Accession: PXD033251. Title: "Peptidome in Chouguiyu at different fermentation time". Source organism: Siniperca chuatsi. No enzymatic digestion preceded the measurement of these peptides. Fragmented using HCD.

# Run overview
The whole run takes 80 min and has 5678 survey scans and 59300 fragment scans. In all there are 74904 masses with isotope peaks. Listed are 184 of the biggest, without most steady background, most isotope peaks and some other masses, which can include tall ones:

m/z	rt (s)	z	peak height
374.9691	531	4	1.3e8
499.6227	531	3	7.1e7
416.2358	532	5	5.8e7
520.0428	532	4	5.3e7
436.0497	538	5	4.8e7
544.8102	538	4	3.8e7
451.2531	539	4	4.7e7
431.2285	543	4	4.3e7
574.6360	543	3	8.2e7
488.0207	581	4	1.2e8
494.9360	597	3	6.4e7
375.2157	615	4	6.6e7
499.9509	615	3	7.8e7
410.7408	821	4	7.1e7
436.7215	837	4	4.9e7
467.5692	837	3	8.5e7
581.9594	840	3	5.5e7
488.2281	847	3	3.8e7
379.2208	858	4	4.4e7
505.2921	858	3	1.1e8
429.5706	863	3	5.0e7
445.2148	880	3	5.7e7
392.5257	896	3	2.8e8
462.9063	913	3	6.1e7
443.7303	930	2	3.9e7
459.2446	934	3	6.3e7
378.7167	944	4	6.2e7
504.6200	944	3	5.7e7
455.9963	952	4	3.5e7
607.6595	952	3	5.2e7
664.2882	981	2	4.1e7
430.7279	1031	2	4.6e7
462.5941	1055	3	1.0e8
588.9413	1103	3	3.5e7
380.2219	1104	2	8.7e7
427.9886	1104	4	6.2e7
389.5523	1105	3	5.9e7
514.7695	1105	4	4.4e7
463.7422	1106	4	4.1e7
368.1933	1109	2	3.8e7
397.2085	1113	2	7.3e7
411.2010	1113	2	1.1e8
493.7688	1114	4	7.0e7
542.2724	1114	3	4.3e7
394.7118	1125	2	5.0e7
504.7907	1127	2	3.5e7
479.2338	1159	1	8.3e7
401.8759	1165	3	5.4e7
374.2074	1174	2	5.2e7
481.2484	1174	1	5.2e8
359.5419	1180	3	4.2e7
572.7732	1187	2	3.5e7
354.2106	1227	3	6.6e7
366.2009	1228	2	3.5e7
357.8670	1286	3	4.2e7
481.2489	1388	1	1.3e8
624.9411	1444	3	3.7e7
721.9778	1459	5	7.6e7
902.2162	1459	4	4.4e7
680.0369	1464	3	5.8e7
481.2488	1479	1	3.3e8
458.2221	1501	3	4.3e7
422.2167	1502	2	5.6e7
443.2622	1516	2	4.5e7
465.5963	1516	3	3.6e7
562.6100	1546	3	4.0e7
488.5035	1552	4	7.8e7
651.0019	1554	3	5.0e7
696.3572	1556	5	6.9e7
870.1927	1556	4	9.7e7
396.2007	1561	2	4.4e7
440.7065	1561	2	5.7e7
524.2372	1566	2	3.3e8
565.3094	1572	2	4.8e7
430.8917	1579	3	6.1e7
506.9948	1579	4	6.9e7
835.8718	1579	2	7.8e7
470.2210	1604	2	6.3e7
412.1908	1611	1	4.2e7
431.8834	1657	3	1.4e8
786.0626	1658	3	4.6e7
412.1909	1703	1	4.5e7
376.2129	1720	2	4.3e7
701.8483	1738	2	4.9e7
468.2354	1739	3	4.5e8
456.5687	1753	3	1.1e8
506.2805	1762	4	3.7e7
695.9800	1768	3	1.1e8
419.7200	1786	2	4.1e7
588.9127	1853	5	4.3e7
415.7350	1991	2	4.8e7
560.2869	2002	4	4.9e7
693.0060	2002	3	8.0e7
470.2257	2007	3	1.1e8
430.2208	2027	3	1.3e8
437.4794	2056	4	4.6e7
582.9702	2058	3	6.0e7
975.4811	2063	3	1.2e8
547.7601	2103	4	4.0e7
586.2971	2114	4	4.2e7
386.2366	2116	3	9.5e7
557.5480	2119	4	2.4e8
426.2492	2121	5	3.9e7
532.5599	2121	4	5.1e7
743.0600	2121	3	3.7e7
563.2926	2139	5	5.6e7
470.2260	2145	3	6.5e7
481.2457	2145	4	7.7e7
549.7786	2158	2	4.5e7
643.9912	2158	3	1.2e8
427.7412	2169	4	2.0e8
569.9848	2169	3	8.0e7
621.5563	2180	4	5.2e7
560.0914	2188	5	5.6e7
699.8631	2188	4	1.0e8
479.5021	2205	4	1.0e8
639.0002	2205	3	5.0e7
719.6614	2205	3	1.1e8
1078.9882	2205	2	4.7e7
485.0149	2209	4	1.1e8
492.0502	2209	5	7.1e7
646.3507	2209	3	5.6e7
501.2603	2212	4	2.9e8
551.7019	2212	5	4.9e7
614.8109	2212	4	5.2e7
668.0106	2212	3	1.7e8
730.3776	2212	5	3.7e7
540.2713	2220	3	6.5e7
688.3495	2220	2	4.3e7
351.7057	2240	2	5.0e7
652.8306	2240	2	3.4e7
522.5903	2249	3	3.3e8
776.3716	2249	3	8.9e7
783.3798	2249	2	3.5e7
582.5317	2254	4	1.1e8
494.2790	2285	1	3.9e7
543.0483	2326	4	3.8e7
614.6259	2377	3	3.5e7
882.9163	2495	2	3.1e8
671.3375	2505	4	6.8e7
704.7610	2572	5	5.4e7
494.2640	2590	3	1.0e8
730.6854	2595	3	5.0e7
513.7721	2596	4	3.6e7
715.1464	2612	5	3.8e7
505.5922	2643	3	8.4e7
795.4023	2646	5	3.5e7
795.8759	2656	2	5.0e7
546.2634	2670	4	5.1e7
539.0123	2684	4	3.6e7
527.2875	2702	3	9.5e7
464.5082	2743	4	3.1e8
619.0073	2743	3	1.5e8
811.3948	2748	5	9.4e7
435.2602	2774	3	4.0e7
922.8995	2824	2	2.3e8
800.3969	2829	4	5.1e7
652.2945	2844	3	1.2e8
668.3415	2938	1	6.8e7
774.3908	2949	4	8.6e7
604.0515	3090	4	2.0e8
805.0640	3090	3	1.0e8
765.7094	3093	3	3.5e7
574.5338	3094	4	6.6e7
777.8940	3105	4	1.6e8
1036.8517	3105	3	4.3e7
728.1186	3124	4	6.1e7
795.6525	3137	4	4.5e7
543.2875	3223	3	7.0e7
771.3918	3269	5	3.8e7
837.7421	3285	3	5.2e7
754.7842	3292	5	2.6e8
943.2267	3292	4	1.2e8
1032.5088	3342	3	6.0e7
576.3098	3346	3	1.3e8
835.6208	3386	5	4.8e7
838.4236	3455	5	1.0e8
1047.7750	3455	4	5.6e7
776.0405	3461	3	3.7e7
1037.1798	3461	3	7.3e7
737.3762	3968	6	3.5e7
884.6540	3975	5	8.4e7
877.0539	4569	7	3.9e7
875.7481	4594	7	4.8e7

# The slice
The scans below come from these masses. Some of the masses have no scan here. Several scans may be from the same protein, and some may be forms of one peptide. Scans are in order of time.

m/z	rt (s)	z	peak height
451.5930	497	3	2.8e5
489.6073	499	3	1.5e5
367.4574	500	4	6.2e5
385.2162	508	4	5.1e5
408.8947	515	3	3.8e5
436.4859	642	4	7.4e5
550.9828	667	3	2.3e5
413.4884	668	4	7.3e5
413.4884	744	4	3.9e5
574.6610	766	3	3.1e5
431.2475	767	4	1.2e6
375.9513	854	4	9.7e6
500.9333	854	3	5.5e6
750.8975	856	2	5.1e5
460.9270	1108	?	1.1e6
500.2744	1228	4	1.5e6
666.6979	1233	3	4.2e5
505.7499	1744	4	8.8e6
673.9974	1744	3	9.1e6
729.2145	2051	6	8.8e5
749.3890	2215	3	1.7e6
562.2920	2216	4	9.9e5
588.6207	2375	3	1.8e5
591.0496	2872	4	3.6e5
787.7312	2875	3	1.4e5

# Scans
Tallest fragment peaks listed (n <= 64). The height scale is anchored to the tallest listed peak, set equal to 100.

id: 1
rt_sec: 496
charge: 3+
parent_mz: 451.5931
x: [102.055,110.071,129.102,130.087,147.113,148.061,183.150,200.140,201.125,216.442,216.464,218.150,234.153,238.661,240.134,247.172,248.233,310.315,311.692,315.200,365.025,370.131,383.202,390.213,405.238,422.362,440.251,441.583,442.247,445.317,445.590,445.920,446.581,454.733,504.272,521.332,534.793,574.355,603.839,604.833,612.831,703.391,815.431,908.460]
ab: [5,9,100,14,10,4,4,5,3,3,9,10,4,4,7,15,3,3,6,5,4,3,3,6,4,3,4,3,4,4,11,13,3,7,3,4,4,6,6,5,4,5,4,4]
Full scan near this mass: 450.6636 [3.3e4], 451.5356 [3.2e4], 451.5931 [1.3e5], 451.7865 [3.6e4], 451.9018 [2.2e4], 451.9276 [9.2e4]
Annotated peaks: [(147.11, "y1"), (218.15, "y2"), (445.32, "y4"), (574.36, "y5"), (703.39, "y6"), (534.79, "y9++"), (612.83, "y10++"), (521.33, "b4"), (390.21, "b6++"), (908.46, "b7"), (454.73, "b7++"), (504.27, "b8++"), (603.84, "b10++"), (129.10, "y1-H2O"), (130.09, "y1-NH3"), (200.14, "y2-H2O"), (201.13, "y2-NH3"), (405.24, "b3-NH3"), (445.59, "p-H2O+++"), (445.92, "p-NH3+++"), (102.06, "immonium E"), (110.07, "immonium H")]
Match: KRHVEEEVKAK
Reliability: 99%
Protein: Fast skeletal muscle myosin heavy chain isoform 3 (G0YU50, Siniperca chuatsi)

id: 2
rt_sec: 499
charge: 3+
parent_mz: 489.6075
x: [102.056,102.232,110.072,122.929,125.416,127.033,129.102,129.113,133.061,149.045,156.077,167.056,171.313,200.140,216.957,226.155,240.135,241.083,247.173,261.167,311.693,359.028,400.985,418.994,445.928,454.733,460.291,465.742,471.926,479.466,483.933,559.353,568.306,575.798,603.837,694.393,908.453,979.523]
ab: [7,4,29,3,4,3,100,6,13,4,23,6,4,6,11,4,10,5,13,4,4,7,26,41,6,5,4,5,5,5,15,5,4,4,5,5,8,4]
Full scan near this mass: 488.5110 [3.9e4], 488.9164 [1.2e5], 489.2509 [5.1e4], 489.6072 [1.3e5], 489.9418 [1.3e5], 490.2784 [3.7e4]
Against scan 1, this peptide measures about 114.04 Da heavier. The peaks in common include scan 1's b7, b7++ and b10++. Moved by the same mass: that scan's y4 to 559.35 (y5 here).
Annotated peaks: [(133.06, "y1"), (460.29, "y4"), (559.35, "y5"), (261.17, "b4++"), (908.45, "b7"), (454.73, "b7++"), (568.31, "b9++"), (603.84, "b10++"), (483.93, "p-NH3+++"), (102.06, "immonium E"), (110.07, "immonium H"), (129.11, "immonium R")]
Match: KRHVEEEVKAKN
Reliability: 99%
Protein: Fast skeletal muscle myosin heavy chain isoform 3 (G0YU50, Siniperca chuatsi)

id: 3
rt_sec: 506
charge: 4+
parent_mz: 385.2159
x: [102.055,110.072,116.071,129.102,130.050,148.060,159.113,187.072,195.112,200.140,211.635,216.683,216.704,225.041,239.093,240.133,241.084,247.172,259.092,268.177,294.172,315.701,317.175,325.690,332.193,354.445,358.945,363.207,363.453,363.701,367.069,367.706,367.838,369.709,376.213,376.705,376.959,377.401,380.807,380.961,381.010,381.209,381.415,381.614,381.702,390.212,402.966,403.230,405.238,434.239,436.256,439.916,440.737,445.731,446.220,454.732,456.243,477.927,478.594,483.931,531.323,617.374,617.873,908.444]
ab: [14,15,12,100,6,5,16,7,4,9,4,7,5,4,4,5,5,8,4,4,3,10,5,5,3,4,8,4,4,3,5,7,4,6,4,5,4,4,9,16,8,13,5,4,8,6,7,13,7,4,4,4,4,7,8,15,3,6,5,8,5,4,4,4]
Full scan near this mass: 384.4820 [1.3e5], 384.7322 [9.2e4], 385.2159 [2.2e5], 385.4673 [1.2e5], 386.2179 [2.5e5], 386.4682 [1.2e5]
Relative to scan 1, this peptide measures about 185.08 Da heavier. Recurring here: scan 1's b6++ and b7++. Moved by the same mass: that scan's y1 to 332.19 (y3 here), y2 to 403.23 (y4 here).
Annotated peaks: [(332.19, "y3"), (403.23, "y4"), (531.32, "y5"), (315.70, "y6++"), (211.64, "b3++"), (325.69, "b5++"), (390.21, "b6++"), (454.73, "b7++"), (187.07, "y2-NH3"), (268.18, "b2-NH3"), (405.24, "b3-NH3"), (317.18, "b5-NH3++"), (381.21, "b6-H2O++"), (381.70, "b6-NH3++"), (445.73, "b7-H2O++"), (446.22, "b7-NH3++"), (380.96, "p-NH3++++"), (102.06, "immonium E"), (110.07, "immonium H")]
Match: KRHVEEEVKAKNA
Reliability: 99%
Protein: Fast skeletal muscle myosin heavy chain isoform 3 (G0YU50, Siniperca chuatsi)

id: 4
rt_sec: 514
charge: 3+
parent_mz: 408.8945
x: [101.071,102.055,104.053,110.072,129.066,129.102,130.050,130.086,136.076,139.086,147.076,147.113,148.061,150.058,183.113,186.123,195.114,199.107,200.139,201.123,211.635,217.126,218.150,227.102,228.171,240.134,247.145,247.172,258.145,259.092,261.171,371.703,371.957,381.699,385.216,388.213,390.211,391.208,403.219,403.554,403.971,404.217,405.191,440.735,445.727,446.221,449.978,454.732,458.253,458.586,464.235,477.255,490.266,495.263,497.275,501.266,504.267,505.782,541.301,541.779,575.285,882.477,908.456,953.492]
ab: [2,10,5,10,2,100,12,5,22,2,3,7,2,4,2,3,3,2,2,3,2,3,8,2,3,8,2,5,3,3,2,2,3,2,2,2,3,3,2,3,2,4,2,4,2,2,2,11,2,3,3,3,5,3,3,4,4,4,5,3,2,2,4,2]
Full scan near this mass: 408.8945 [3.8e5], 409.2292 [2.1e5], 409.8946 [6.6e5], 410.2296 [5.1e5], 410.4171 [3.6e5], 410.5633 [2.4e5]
Against scan 1, the neutral mass is about 128.10 Da lighter. The peaks in common include that scan's b6++, b7, b7++ and b8++.
Annotated peaks: [(218.15, "y2"), (211.64, "b3++"), (261.17, "b4++"), (390.21, "b6++"), (908.46, "b7"), (454.73, "b7++"), (504.27, "b8++"), (200.14, "y2-H2O"), (201.12, "y2-NH3"), (381.70, "b6-NH3++"), (445.73, "b7-H2O++"), (446.22, "b7-NH3++"), (495.26, "b8-H2O++"), (403.22, "p-NH3+++"), (102.06, "immonium E"), (110.07, "immonium H"), (403.55, "p-NH3+++ isotope")]
Match: KRHVEEEVKA
Reliability: 99%
Protein: Fast skeletal muscle myosin heavy chain isoform 3 (G0YU50, Siniperca chuatsi)

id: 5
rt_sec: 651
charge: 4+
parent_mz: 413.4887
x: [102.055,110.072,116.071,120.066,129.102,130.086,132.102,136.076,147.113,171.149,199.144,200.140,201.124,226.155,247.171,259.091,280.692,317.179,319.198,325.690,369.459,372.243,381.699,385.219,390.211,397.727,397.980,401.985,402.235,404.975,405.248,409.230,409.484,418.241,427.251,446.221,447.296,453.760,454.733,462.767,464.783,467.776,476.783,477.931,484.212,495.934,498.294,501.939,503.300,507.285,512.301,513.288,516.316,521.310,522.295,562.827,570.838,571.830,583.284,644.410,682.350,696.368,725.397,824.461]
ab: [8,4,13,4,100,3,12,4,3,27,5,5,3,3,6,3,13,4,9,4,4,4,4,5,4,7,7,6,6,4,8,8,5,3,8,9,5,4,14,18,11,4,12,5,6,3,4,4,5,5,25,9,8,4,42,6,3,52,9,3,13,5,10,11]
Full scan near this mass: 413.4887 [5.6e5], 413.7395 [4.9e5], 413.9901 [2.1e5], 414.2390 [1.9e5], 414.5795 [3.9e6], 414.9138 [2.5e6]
Compared with scan 3, this peptide measures about 113.09 Da heavier. Recurring here: scan 3's b5++, b6++ and b7++. Moved by the same mass, divided by the ion's charge: that scan's y4 to 516.32 (y5 here), y5 to 644.41 (y6 here), y6++ to 372.24 (y7++ here).
Annotated peaks: [(132.10, "y1"), (317.18, "y3"), (516.32, "y5"), (644.41, "y6"), (372.24, "y7++"), (325.69, "b5++"), (390.21, "b6++"), (454.73, "b7++"), (507.29, "b13+++"), (381.70, "b6-NH3++"), (446.22, "b7-NH3++"), (409.23, "p-NH3++++"), (102.06, "immonium E"), (110.07, "immonium H"), (409.48, "p-NH3++++ isotope")]
Match: KRHVEEEVKAKNAL
Reliability: 90%
Protein: Fast skeletal muscle myosin heavy chain isoform 3 (G0YU50, Siniperca chuatsi)

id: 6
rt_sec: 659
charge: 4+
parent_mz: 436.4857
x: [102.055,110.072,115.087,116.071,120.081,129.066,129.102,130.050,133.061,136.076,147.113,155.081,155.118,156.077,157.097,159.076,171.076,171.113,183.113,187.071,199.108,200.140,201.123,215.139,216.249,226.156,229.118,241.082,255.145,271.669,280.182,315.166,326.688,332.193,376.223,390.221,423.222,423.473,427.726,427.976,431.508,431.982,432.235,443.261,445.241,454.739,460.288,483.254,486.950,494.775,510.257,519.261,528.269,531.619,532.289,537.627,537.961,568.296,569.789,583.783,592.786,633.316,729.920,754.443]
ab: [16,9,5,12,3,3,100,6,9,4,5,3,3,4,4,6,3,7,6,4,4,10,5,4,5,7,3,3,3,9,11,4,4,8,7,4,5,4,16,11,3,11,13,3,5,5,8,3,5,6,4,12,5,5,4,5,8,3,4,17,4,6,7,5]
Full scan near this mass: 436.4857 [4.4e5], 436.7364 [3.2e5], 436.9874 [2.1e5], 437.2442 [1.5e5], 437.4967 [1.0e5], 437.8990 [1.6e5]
Relative to scan 2, this peptide measures about 276.11 Da heavier. Recurring here: scan 2's y1 and y4. Moved by the same mass, divided by the ion's charge: scan 2's b7++ to 592.79 (b9++ here).
Annotated peaks: [(133.06, "y1"), (332.19, "y3"), (460.29, "y4"), (280.18, "y5++"), (528.27, "b8++"), (592.79, "b9++"), (537.63, "b13+++"), (315.17, "y3-NH3"), (443.26, "y4-NH3"), (271.67, "y5-NH3++"), (390.22, "b6-H2O++"), (454.74, "b7-H2O++"), (519.26, "b8-H2O++"), (583.78, "b9-H2O++"), (633.32, "b10-H2O++"), (102.06, "a1"), (431.98, "p-H2O++++"), (110.07, "immonium H"), (120.08, "immonium F"), (432.24, "p-H2O++++ isotope"), (537.96, "b13+++ isotope")]
Match: EFKRHVEEEVKAKN
Reliability: 90%
Protein: Fast skeletal muscle myosin heavy chain isoform 3 (G0YU50, Siniperca chuatsi)

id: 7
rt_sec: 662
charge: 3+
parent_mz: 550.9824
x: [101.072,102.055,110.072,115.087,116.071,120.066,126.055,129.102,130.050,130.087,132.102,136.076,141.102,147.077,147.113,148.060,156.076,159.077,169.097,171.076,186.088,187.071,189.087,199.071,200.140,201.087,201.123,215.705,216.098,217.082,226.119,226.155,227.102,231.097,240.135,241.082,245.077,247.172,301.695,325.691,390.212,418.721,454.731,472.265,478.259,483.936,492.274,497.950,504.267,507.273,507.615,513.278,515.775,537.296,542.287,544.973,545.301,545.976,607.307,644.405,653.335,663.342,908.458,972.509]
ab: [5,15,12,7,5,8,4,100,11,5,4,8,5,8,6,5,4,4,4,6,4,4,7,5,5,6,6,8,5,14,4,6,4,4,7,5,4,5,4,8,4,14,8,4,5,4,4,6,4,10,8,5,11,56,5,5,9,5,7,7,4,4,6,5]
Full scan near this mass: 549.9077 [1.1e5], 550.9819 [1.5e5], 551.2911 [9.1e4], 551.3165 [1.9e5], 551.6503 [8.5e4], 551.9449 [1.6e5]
Same neutral mass as scan 5, in a different charge state and at about the same time. Recurring here: scan 5's b5++, b6++, b7++, y1 and y6.
Annotated peaks: [(132.10, "y1"), (644.41, "y6"), (325.69, "b5++"), (390.21, "b6++"), (908.46, "b7"), (454.73, "b7++"), (504.27, "b8++"), (492.27, "y9-H2O++"), (544.97, "p-H2O+++"), (545.30, "p-NH3+++"), (102.06, "immonium E"), (110.07, "immonium H")]
Match: KRHVEEEVKAKNAL
Reliability: 90%
Protein: Fast skeletal muscle myosin heavy chain isoform 3 (G0YU50, Siniperca chuatsi)

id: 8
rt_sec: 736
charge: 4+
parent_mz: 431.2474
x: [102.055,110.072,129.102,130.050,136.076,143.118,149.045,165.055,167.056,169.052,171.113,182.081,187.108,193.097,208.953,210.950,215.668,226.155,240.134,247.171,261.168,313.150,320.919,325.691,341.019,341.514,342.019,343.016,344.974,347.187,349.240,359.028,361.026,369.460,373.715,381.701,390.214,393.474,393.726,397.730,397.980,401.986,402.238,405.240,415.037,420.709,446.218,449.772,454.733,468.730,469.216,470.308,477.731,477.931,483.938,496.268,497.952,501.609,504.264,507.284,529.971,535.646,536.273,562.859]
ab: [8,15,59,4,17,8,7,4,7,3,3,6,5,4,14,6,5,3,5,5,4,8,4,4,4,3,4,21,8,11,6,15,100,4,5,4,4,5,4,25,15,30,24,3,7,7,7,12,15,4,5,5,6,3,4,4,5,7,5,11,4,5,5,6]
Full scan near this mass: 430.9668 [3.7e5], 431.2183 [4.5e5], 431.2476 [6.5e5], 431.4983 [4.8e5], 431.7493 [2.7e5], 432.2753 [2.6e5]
Against scan 5, this peptide measures about 71.03 Da heavier. Shared peaks include scan 5's b5++, b6++, b7++ and b13+++.
Annotated peaks: [(261.17, "b4++"), (325.69, "b5++"), (390.21, "b6++"), (454.73, "b7++"), (504.26, "b8++"), (507.28, "b13+++"), (405.24, "b3-NH3"), (381.70, "b6-NH3++"), (446.22, "b7-NH3++"), (102.06, "immonium E"), (110.07, "immonium H")]
Match: KRHVEEEVKAKNALA
Reliability: 90%
Protein: Fast skeletal muscle myosin heavy chain isoform 3 (G0YU50, Siniperca chuatsi)

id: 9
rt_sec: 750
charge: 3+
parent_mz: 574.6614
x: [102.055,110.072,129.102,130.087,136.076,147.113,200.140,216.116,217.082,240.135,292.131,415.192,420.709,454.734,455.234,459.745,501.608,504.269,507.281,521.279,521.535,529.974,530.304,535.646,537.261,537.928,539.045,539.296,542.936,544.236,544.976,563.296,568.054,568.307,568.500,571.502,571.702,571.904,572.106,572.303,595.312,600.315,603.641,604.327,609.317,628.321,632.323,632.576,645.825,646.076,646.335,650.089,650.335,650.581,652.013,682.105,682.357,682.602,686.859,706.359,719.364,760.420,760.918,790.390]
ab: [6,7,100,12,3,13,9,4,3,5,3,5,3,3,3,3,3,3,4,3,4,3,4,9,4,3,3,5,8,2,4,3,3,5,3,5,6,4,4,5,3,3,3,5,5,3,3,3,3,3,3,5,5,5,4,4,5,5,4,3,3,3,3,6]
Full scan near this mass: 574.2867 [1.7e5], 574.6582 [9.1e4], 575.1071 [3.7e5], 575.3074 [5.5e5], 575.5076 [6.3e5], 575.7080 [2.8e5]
Annotated peaks: [(454.73, "b7++"), (504.27, "b8++"), (568.31, "b9++"), (760.42, "b13++"), (595.31, "b10-NH3++"), (102.06, "immonium E"), (110.07, "immonium H"), (455.23, "b7++ isotope"), (760.92, "b13++ isotope")]
Match: KRHVEEEVKAKNALA
Reliability: 90%
Protein: Fast skeletal muscle myosin heavy chain isoform 3 (G0YU50, Siniperca chuatsi)

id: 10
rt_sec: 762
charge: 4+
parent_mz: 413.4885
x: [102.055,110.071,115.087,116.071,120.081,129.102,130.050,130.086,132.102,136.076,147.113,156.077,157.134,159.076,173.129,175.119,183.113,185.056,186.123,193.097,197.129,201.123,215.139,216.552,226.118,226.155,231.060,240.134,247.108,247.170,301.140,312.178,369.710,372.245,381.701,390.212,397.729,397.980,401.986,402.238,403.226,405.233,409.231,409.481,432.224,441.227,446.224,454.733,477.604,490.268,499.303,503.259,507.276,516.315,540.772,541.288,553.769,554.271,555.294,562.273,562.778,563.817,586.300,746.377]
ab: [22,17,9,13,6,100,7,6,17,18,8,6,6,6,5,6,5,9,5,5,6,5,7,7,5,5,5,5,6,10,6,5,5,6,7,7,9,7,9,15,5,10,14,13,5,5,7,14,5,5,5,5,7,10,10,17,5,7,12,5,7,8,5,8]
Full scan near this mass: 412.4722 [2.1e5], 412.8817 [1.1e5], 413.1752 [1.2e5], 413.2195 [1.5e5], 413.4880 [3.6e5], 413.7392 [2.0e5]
Same neutral mass as scan 7, in a different charge state, but 2 min later. Recurring here: scan 7's b6++, b7++ and y1.
Annotated peaks: [(132.10, "y1"), (516.32, "y5"), (372.25, "y7++"), (390.21, "b6++"), (454.73, "b7++"), (405.23, "b3-NH3"), (381.70, "b6-NH3++"), (446.22, "b7-NH3++"), (409.23, "p-NH3++++"), (102.06, "immonium E"), (110.07, "immonium H"), (409.48, "p-NH3++++ isotope")]
Match: KRHVEEEVKAKNAL
Reliability: 90%
Protein: Fast skeletal muscle myosin heavy chain isoform 3 (G0YU50, Siniperca chuatsi)

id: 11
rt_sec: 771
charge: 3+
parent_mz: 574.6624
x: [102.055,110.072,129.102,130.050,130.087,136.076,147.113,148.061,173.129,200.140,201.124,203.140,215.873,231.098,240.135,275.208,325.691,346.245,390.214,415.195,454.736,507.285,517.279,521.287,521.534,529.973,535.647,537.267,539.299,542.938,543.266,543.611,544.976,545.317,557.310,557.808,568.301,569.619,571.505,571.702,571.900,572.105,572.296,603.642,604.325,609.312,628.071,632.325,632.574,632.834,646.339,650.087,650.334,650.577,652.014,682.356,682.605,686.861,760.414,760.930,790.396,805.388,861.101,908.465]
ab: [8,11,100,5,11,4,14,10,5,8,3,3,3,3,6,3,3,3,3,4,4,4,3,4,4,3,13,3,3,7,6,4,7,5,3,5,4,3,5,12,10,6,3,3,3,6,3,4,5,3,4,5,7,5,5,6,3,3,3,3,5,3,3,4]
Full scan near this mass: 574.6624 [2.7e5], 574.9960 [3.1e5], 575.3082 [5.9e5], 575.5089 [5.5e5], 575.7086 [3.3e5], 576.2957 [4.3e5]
The same neutral mass as scan 8, in a different charge state. Recurring here: scan 8's b5++, b6++ and b7++.
Annotated peaks: [(203.14, "y2"), (325.69, "b5++"), (390.21, "b6++"), (908.47, "b7"), (454.74, "b7++"), (102.06, "immonium E"), (110.07, "immonium H")]
Match: KRHVEEEVKAKNALA
Reliability: 90%
Protein: Fast skeletal muscle myosin heavy chain isoform 3 (G0YU50, Siniperca chuatsi)

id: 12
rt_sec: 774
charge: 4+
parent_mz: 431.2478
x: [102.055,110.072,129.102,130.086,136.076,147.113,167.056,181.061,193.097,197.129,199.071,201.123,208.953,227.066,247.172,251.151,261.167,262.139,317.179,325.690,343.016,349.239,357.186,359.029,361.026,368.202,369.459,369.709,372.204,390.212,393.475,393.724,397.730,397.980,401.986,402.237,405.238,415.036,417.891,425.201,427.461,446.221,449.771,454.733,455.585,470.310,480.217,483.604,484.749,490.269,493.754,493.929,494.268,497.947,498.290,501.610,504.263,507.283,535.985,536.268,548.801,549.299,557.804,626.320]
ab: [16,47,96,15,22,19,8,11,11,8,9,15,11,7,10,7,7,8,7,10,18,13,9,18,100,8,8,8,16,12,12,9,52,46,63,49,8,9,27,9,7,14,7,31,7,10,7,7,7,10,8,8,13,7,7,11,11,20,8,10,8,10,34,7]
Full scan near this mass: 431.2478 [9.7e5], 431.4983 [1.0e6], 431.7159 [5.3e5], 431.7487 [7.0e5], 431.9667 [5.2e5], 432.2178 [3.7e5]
Same precursor as scan 8. Shared peaks include that scan's b4++, b5++, b6++, b7++, b8++ and b13+++.
Annotated peaks: [(261.17, "b4++"), (325.69, "b5++"), (390.21, "b6++"), (454.73, "b7++"), (504.26, "b8++"), (483.60, "b12+++"), (507.28, "b13+++"), (405.24, "b3-NH3"), (317.18, "b5-NH3++"), (446.22, "b7-NH3++"), (102.06, "immonium E"), (110.07, "immonium H")]
Match: KRHVEEEVKAKNALA
Reliability: 99%
Protein: Fast skeletal muscle myosin heavy chain isoform 3 (G0YU50, Siniperca chuatsi)

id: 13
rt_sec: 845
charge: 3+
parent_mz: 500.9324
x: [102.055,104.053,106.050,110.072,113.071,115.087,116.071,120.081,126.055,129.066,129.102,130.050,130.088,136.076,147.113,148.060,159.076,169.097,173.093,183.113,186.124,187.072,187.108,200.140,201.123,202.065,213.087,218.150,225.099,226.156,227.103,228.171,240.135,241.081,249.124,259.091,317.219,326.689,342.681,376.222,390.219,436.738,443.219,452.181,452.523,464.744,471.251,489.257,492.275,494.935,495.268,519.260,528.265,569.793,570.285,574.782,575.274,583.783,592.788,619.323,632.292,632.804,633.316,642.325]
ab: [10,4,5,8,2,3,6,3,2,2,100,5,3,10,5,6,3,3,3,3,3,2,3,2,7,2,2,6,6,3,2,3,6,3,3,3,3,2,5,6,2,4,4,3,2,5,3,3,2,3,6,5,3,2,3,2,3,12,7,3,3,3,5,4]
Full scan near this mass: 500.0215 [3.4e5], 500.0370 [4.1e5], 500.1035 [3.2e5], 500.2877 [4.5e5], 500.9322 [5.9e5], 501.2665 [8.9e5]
Against scan 6, the neutral mass is about 242.14 Da lighter. Recurring here: that scan's b8++ and b9++. Moved by the same mass: that scan's y4 to 218.15 (y2 here).
Annotated peaks: [(218.15, "y2"), (317.22, "y3"), (528.27, "b8++"), (592.79, "b9++"), (642.33, "b10++"), (200.14, "y2-H2O"), (201.12, "y2-NH3"), (390.22, "b6-H2O++"), (519.26, "b8-H2O++"), (583.78, "b9-H2O++"), (633.32, "b10-H2O++"), (102.06, "a1"), (249.12, "a2"), (110.07, "immonium H"), (120.08, "immonium F")]
Match: EFKRHVEEEVKA
Reliability: 90%
Protein: Fast skeletal muscle myosin heavy chain isoform 3 (G0YU50, Siniperca chuatsi)

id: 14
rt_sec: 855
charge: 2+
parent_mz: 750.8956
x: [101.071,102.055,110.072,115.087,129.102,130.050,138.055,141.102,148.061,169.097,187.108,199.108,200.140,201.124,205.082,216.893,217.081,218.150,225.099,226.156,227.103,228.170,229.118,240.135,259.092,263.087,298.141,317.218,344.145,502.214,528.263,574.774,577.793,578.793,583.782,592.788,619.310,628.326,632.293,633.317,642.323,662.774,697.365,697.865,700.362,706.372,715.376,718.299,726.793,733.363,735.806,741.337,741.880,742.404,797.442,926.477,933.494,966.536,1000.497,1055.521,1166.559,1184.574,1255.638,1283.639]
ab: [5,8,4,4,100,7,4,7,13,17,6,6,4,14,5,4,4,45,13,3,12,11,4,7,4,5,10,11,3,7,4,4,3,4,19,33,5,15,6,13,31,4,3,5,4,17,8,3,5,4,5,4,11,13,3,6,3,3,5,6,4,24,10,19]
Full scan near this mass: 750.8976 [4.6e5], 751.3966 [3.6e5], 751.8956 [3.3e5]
Same neutral mass as scan 13, at another charge and at about the same time. Shared peaks include that scan's b8++, b9++, b10++, y2 and y3.
Annotated peaks: [(218.15, "y2"), (317.22, "y3"), (797.44, "b6"), (926.48, "b7"), (1055.52, "b8"), (528.26, "b8++"), (1184.57, "b9"), (592.79, "b9++"), (1283.64, "b10"), (642.32, "b10++"), (706.37, "b11++"), (200.14, "y2-H2O"), (201.12, "y2-NH3"), (1166.56, "b9-H2O"), (583.78, "b9-H2O++"), (633.32, "b10-H2O++"), (697.37, "b11-H2O++"), (102.06, "a1"), (1255.64, "a10"), (228.17, "VK internal"), (229.12, "VE internal"), (259.09, "EE internal"), (110.07, "immonium H"), (697.87, "b11-H2O++ isotope")]
Match: EFKRHVEEEVKA
Reliability: 99%
Protein: Fast skeletal muscle myosin heavy chain isoform 3 (G0YU50, Siniperca chuatsi)

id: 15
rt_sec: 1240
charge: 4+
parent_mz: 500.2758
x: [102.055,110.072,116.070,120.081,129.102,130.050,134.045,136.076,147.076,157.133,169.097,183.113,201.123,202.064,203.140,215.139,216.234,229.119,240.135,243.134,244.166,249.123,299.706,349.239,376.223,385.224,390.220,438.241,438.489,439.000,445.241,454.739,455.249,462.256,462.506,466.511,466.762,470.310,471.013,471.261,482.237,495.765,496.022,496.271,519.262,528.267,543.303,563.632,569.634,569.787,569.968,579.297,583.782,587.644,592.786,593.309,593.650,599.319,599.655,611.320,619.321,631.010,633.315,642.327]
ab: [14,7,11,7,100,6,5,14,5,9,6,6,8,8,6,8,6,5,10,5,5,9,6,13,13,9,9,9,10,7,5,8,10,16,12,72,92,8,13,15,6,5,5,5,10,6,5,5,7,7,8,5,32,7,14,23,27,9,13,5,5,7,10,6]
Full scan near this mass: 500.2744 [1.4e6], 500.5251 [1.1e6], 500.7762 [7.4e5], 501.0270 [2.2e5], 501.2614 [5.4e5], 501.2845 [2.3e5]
Compared with scan 11, this peptide measures about 276.11 Da heavier. Shared peaks include that scan's y2. Shifted by that mass, divided by the ion's charge: scan 11's b6++ to 528.27 (b8++ here), b7++ to 592.79 (b9++ here).
Annotated peaks: [(203.14, "y2"), (528.27, "b8++"), (592.79, "b9++"), (642.33, "b10++"), (599.32, "b15+++"), (543.30, "b4-H2O"), (390.22, "b6-H2O++"), (454.74, "b7-H2O++"), (519.26, "b8-H2O++"), (583.78, "b9-H2O++"), (633.32, "b10-H2O++"), (102.06, "a1"), (249.12, "a2"), (495.77, "p-H2O++++"), (496.02, "p-NH3++++"), (110.07, "immonium H"), (120.08, "immonium F"), (496.27, "p-NH3++++ isotope"), (599.66, "b15+++ isotope")]
Match: EFKRHVEEEVKAKNALA
Reliability: 90%
Protein: Fast skeletal muscle myosin heavy chain isoform 3 (G0YU50, Siniperca chuatsi)

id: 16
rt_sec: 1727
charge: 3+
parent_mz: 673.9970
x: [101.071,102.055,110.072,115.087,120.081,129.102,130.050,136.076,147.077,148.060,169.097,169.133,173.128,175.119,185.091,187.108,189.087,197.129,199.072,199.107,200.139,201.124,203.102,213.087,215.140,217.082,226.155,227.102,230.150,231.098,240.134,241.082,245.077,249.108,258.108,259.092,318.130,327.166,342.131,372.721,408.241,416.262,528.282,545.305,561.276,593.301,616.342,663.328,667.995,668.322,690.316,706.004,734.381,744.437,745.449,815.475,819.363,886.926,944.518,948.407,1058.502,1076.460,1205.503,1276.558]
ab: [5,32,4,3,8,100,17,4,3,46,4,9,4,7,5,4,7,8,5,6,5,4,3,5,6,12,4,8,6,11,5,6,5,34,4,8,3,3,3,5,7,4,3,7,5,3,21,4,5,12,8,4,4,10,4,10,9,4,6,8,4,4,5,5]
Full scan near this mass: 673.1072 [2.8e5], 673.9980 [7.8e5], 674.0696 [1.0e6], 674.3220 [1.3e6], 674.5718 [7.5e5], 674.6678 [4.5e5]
Annotated peaks: [(175.12, "y1"), (416.26, "y3"), (545.31, "y4"), (616.34, "y5"), (744.44, "y6"), (372.72, "y6++"), (815.48, "y7"), (408.24, "y7++"), (944.52, "y8"), (561.28, "b4"), (690.32, "b5"), (819.36, "b6"), (948.41, "b7"), (1076.46, "b8"), (1205.50, "b9"), (528.28, "y4-NH3"), (668.00, "p-H2O+++"), (668.32, "p-NH3+++"), (101.07, "immonium Q"), (102.06, "immonium E"), (120.08, "immonium F")]
Match: REQFEEEQEAKAELQR
Reliability: 99%
Protein: Fast skeletal muscle myosin heavy chain isoform 3 (G0YU50, Siniperca chuatsi)

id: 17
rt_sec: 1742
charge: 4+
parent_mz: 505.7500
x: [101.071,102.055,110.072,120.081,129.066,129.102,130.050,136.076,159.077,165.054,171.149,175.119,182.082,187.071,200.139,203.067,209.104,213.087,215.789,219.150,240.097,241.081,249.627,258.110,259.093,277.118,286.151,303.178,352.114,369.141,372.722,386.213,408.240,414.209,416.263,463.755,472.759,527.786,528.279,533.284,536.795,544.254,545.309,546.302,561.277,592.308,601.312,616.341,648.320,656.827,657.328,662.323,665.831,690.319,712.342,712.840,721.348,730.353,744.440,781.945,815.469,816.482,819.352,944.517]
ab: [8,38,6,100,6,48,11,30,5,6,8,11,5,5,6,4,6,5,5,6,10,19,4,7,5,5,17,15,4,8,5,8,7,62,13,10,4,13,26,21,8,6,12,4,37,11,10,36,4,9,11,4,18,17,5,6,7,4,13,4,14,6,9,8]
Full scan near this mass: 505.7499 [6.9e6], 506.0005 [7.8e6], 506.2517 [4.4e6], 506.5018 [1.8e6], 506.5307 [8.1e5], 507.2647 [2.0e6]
The same neutral mass as scan 16, at another charge and at about the same time. Recurring here: that scan's y3, y4, y5, y6, y6++, y7, y7++ and y8.
Annotated peaks: [(175.12, "y1"), (303.18, "y2"), (416.26, "y3"), (545.31, "y4"), (616.34, "y5"), (744.44, "y6"), (372.72, "y6++"), (815.47, "y7"), (408.24, "y7++"), (944.52, "y8"), (472.76, "y8++"), (536.80, "y9++"), (601.31, "y10++"), (665.83, "y11++"), (730.35, "y12++"), (286.15, "b2"), (414.21, "b3"), (561.28, "b4"), (690.32, "b5"), (528.28, "y4-NH3"), (463.76, "y8-H2O++"), (527.79, "y9-H2O++"), (592.31, "y10-H2O++"), (656.83, "y11-H2O++"), (657.33, "y11-NH3++"), (721.35, "y12-H2O++"), (544.25, "b4-NH3"), (386.21, "a3"), (533.28, "a4"), (662.32, "a5"), (200.14, "AK internal"), (240.10, "EQ-H2O internal"), (241.08, "EE-H2O internal"), (258.11, "EQ internal"), (259.09, "EE internal"), (277.12, "FE internal"), (101.07, "immonium Q"), (102.06, "immonium E"), (120.08, "immonium F")]
Match: REQFEEEQEAKAELQR
Reliability: 99%
Protein: Fast skeletal muscle myosin heavy chain isoform 3 (G0YU50, Siniperca chuatsi)

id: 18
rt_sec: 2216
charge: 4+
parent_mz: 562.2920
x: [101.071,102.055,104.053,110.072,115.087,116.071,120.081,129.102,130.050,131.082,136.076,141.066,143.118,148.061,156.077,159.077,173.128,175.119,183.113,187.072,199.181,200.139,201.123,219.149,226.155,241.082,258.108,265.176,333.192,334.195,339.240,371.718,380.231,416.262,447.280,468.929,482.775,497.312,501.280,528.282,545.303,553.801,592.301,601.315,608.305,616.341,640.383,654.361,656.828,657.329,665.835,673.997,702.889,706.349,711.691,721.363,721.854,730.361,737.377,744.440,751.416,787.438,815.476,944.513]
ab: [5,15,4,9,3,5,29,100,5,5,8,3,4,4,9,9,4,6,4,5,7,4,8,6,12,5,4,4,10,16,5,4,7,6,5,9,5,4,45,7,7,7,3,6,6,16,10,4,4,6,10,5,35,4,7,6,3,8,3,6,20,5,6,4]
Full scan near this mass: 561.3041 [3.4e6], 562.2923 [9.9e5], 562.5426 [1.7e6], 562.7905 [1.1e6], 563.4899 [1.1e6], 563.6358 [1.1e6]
Against scan 17, this peptide measures about 226.17 Da heavier. Shared peaks include scan 17's y4, y5, y6, y7, y8, y10++, y11++ and y12++. Moved by the same mass: that scan's b3 to 640.38 (b5 here), b4 to 787.44 (b6 here).
Annotated peaks: [(175.12, "y1"), (416.26, "y3"), (545.30, "y4"), (616.34, "y5"), (744.44, "y6"), (815.48, "y7"), (944.51, "y8"), (601.32, "y10++"), (665.84, "y11++"), (730.36, "y12++"), (674.00, "y16+++"), (711.69, "y17+++"), (640.38, "b5"), (787.44, "b6"), (528.28, "y4-NH3"), (592.30, "y10-H2O++"), (656.83, "y11-H2O++"), (657.33, "y11-NH3++"), (721.85, "y12-NH3++"), (199.18, "a2"), (101.07, "immonium Q"), (102.06, "immonium E"), (120.08, "immonium F")]
Match: LLREQFEEEQEAKAELQR
Reliability: 99%
Protein: Fast skeletal muscle myosin heavy chain isoform 3 (G0YU50, Siniperca chuatsi)

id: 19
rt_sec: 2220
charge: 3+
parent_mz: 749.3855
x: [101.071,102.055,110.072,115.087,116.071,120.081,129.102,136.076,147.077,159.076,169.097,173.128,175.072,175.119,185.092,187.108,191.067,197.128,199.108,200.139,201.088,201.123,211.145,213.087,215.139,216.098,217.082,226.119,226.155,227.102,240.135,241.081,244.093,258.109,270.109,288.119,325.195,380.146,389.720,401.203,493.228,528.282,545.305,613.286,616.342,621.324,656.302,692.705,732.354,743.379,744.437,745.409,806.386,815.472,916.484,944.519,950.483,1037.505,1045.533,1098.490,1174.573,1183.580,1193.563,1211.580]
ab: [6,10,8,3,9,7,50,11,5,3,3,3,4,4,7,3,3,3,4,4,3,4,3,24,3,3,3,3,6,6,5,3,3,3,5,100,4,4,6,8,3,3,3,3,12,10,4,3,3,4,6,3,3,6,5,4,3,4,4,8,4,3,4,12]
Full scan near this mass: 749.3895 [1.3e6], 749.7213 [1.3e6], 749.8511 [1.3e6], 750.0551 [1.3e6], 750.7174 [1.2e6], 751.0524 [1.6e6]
Same neutral mass as scan 18, in a different charge state and at about the same time. Shared peaks include scan 18's y1, y4, y5, y6, y7 and y8.
Annotated peaks: [(175.12, "y1"), (545.31, "y4"), (616.34, "y5"), (744.44, "y6"), (815.47, "y7"), (944.52, "y8"), (916.48, "b7"), (1045.53, "b8"), (1174.57, "b9"), (528.28, "y4-NH3"), (743.38, "p-H2O+++"), (101.07, "immonium Q"), (102.06, "immonium E"), (120.08, "immonium F")]
Match: LLREQFEEEQEAKAELQR
Reliability: 90%
Protein: Fast skeletal muscle myosin heavy chain isoform 3 (G0YU50, Siniperca chuatsi)

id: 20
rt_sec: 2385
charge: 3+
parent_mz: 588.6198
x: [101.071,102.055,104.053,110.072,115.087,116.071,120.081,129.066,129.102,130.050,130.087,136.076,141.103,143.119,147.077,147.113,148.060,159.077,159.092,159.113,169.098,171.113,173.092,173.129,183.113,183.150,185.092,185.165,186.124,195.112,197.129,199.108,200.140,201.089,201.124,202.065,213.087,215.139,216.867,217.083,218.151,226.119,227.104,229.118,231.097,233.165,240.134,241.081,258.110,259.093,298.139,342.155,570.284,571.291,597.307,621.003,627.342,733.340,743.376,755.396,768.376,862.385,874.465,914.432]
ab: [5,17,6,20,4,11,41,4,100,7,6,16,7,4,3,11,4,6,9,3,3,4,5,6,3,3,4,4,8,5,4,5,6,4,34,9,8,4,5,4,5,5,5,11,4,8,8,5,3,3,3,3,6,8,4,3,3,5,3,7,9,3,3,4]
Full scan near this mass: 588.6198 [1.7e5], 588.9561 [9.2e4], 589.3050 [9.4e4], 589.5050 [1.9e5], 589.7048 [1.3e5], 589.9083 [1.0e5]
Annotated peaks: [(147.11, "y1"), (218.15, "y2"), (733.34, "y6"), (862.39, "y7"), (768.38, "y12++"), (229.12, "b2"), (627.34, "b5"), (755.40, "b6"), (129.10, "y1-H2O"), (130.09, "y1-NH3"), (200.14, "y2-H2O"), (201.12, "a2"), (101.07, "immonium Q"), (102.06, "immonium E"), (120.08, "immonium F")]
Match: DLLREQFEEEQEAK
Reliability: 99%
Protein: Fast skeletal muscle myosin heavy chain isoform 3 (G0YU50, Siniperca chuatsi)

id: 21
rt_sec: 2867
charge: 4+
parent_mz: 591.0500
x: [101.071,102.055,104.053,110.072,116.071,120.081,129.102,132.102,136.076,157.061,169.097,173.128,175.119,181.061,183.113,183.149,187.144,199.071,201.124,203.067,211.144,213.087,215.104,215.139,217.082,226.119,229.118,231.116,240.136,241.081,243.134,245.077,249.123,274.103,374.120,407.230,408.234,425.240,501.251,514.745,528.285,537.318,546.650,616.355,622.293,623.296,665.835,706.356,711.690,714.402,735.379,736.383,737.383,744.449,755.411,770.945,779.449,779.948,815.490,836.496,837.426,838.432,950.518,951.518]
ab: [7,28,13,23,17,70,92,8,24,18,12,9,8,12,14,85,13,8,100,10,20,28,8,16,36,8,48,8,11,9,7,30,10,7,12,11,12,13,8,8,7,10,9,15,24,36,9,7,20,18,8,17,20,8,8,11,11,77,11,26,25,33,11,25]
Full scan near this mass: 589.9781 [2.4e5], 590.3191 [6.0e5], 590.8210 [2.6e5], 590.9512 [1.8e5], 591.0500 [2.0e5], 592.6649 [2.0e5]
Against scan 18, this peptide measures about 115.03 Da heavier. Recurring here: that scan's y1, y11++ and y17+++. Shifted by that mass: that scan's b5 to 755.41 (b6 here).
Annotated peaks: [(175.12, "y1"), (665.84, "y11++"), (711.69, "y17+++"), (229.12, "b2"), (755.41, "b6"), (528.29, "y4-NH3"), (201.12, "a2"), (101.07, "immonium Q"), (102.06, "immonium E"), (120.08, "immonium F")]
Match: DLLREQFEEEQEAKAELQR
Reliability: 90%
Protein: Fast skeletal muscle myosin heavy chain isoform 3 (G0YU50, Siniperca chuatsi)

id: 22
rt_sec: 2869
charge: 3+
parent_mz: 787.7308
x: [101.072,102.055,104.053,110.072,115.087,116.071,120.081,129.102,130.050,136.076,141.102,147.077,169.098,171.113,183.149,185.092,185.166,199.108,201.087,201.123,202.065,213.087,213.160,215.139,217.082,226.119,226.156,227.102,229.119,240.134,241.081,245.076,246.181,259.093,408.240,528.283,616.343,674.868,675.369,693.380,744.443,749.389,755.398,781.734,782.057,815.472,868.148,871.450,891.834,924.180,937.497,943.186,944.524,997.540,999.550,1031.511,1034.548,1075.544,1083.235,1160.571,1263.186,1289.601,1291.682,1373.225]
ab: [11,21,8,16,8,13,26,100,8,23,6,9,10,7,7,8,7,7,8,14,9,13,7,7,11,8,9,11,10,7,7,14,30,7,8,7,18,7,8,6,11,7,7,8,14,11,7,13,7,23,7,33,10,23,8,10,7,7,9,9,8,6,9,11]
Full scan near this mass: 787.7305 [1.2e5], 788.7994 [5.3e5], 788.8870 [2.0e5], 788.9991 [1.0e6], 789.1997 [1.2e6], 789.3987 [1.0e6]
Relative to scan 18, the neutral mass is about 115.03 Da heavier. Shared peaks include that scan's y5, y6, y7 and y8. Moved by the same mass: that scan's b5 to 755.40 (b6 here).
Annotated peaks: [(616.34, "y5"), (744.44, "y6"), (815.47, "y7"), (408.24, "y7++"), (944.52, "y8"), (749.39, "y18+++"), (229.12, "b2"), (755.40, "b6"), (1031.51, "b8"), (1160.57, "b9"), (1289.60, "b10"), (528.28, "y4-NH3"), (201.12, "a2"), (781.73, "p-H2O+++"), (782.06, "p-NH3+++"), (101.07, "immonium Q"), (102.06, "immonium E"), (120.08, "immonium F")]
Match: DLLREQFEEEQEAKAELQR
Reliability: 99%
Protein: Fast skeletal muscle myosin heavy chain isoform 3 (G0YU50, Siniperca chuatsi)

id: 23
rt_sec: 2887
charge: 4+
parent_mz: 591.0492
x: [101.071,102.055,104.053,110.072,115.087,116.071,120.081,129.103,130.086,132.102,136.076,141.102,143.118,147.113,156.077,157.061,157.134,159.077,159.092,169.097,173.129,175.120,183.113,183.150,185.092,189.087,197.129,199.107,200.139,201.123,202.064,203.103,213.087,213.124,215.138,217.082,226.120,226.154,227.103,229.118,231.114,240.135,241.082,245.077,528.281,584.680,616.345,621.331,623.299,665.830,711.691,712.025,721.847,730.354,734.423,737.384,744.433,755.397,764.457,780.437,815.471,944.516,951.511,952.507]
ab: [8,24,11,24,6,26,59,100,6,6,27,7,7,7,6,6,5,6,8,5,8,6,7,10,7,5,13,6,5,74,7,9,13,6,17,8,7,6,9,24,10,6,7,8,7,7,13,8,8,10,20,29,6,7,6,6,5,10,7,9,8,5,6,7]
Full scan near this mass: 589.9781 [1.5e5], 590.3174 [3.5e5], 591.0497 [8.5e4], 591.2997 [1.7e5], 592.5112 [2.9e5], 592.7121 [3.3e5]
The same neutral mass as scan 22, in a different charge state and at about the same time. Shared peaks include that scan's b2, b6, y5, y6, y7 and y8.
Annotated peaks: [(175.12, "y1"), (616.35, "y5"), (744.43, "y6"), (815.47, "y7"), (944.52, "y8"), (665.83, "y11++"), (730.35, "y12++"), (711.69, "y17+++"), (229.12, "b2"), (755.40, "b6"), (528.28, "y4-NH3"), (721.85, "y12-NH3++"), (737.38, "b6-H2O"), (201.12, "a2"), (101.07, "immonium Q"), (102.06, "immonium E"), (120.08, "immonium F"), (712.03, "y17+++ isotope")]
Match: DLLREQFEEEQEAKAELQR
Reliability: 99%
Protein: Fast skeletal muscle myosin heavy chain isoform 3 (G0YU50, Siniperca chuatsi)

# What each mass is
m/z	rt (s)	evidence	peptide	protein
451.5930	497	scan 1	KRHVEEEVKAK	Fast skeletal muscle myosin heavy chain isoform 3 (G0YU50)
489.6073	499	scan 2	KRHVEEEVKAKN	Fast skeletal muscle myosin heavy chain isoform 3 (G0YU50)
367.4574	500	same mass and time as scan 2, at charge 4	KRHVEEEVKAKN	Fast skeletal muscle myosin heavy chain isoform 3 (G0YU50)
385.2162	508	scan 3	KRHVEEEVKAKNA	Fast skeletal muscle myosin heavy chain isoform 3 (G0YU50)
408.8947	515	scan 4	KRHVEEEVKA	Fast skeletal muscle myosin heavy chain isoform 3 (G0YU50)
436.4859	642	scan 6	EFKRHVEEEVKAKN	Fast skeletal muscle myosin heavy chain isoform 3 (G0YU50)
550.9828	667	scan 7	KRHVEEEVKAKNAL	Fast skeletal muscle myosin heavy chain isoform 3 (G0YU50)
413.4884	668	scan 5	KRHVEEEVKAKNAL	Fast skeletal muscle myosin heavy chain isoform 3 (G0YU50)
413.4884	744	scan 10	KRHVEEEVKAKNAL	Fast skeletal muscle myosin heavy chain isoform 3 (G0YU50)
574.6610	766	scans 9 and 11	KRHVEEEVKAKNALA	Fast skeletal muscle myosin heavy chain isoform 3 (G0YU50)
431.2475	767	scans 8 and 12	KRHVEEEVKAKNALA	Fast skeletal muscle myosin heavy chain isoform 3 (G0YU50)
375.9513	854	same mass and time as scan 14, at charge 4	EFKRHVEEEVKA	Fast skeletal muscle myosin heavy chain isoform 3 (G0YU50)
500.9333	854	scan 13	EFKRHVEEEVKA	Fast skeletal muscle myosin heavy chain isoform 3 (G0YU50)
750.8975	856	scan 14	EFKRHVEEEVKA	Fast skeletal muscle myosin heavy chain isoform 3 (G0YU50)
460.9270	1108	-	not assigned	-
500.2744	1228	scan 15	EFKRHVEEEVKAKNALA	Fast skeletal muscle myosin heavy chain isoform 3 (G0YU50)
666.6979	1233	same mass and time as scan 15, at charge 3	EFKRHVEEEVKAKNALA	Fast skeletal muscle myosin heavy chain isoform 3 (G0YU50)
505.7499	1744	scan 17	REQFEEEQEAKAELQR	Fast skeletal muscle myosin heavy chain isoform 3 (G0YU50)
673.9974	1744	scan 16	REQFEEEQEAKAELQR	Fast skeletal muscle myosin heavy chain isoform 3 (G0YU50)
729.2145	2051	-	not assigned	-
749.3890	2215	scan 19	LLREQFEEEQEAKAELQR	Fast skeletal muscle myosin heavy chain isoform 3 (G0YU50)
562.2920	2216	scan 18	LLREQFEEEQEAKAELQR	Fast skeletal muscle myosin heavy chain isoform 3 (G0YU50)
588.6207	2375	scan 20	DLLREQFEEEQEAK	Fast skeletal muscle myosin heavy chain isoform 3 (G0YU50)
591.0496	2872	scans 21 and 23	DLLREQFEEEQEAKAELQR	Fast skeletal muscle myosin heavy chain isoform 3 (G0YU50)
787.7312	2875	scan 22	DLLREQFEEEQEAKAELQR	Fast skeletal muscle myosin heavy chain isoform 3 (G0YU50)

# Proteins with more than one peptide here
- Scans 1, 2, 3, 4, 5, 6, 7, 8, 9, 10, 11, 12, 13, 14, 15, 16, 17, 18, 19, 20, 21, 22 and 23: 13 peptides of Fast skeletal muscle myosin heavy chain isoform 3 (G0YU50, Siniperca chuatsi). These scans cover residues 1317-1333 and 1344-1362 of its 1937 residues.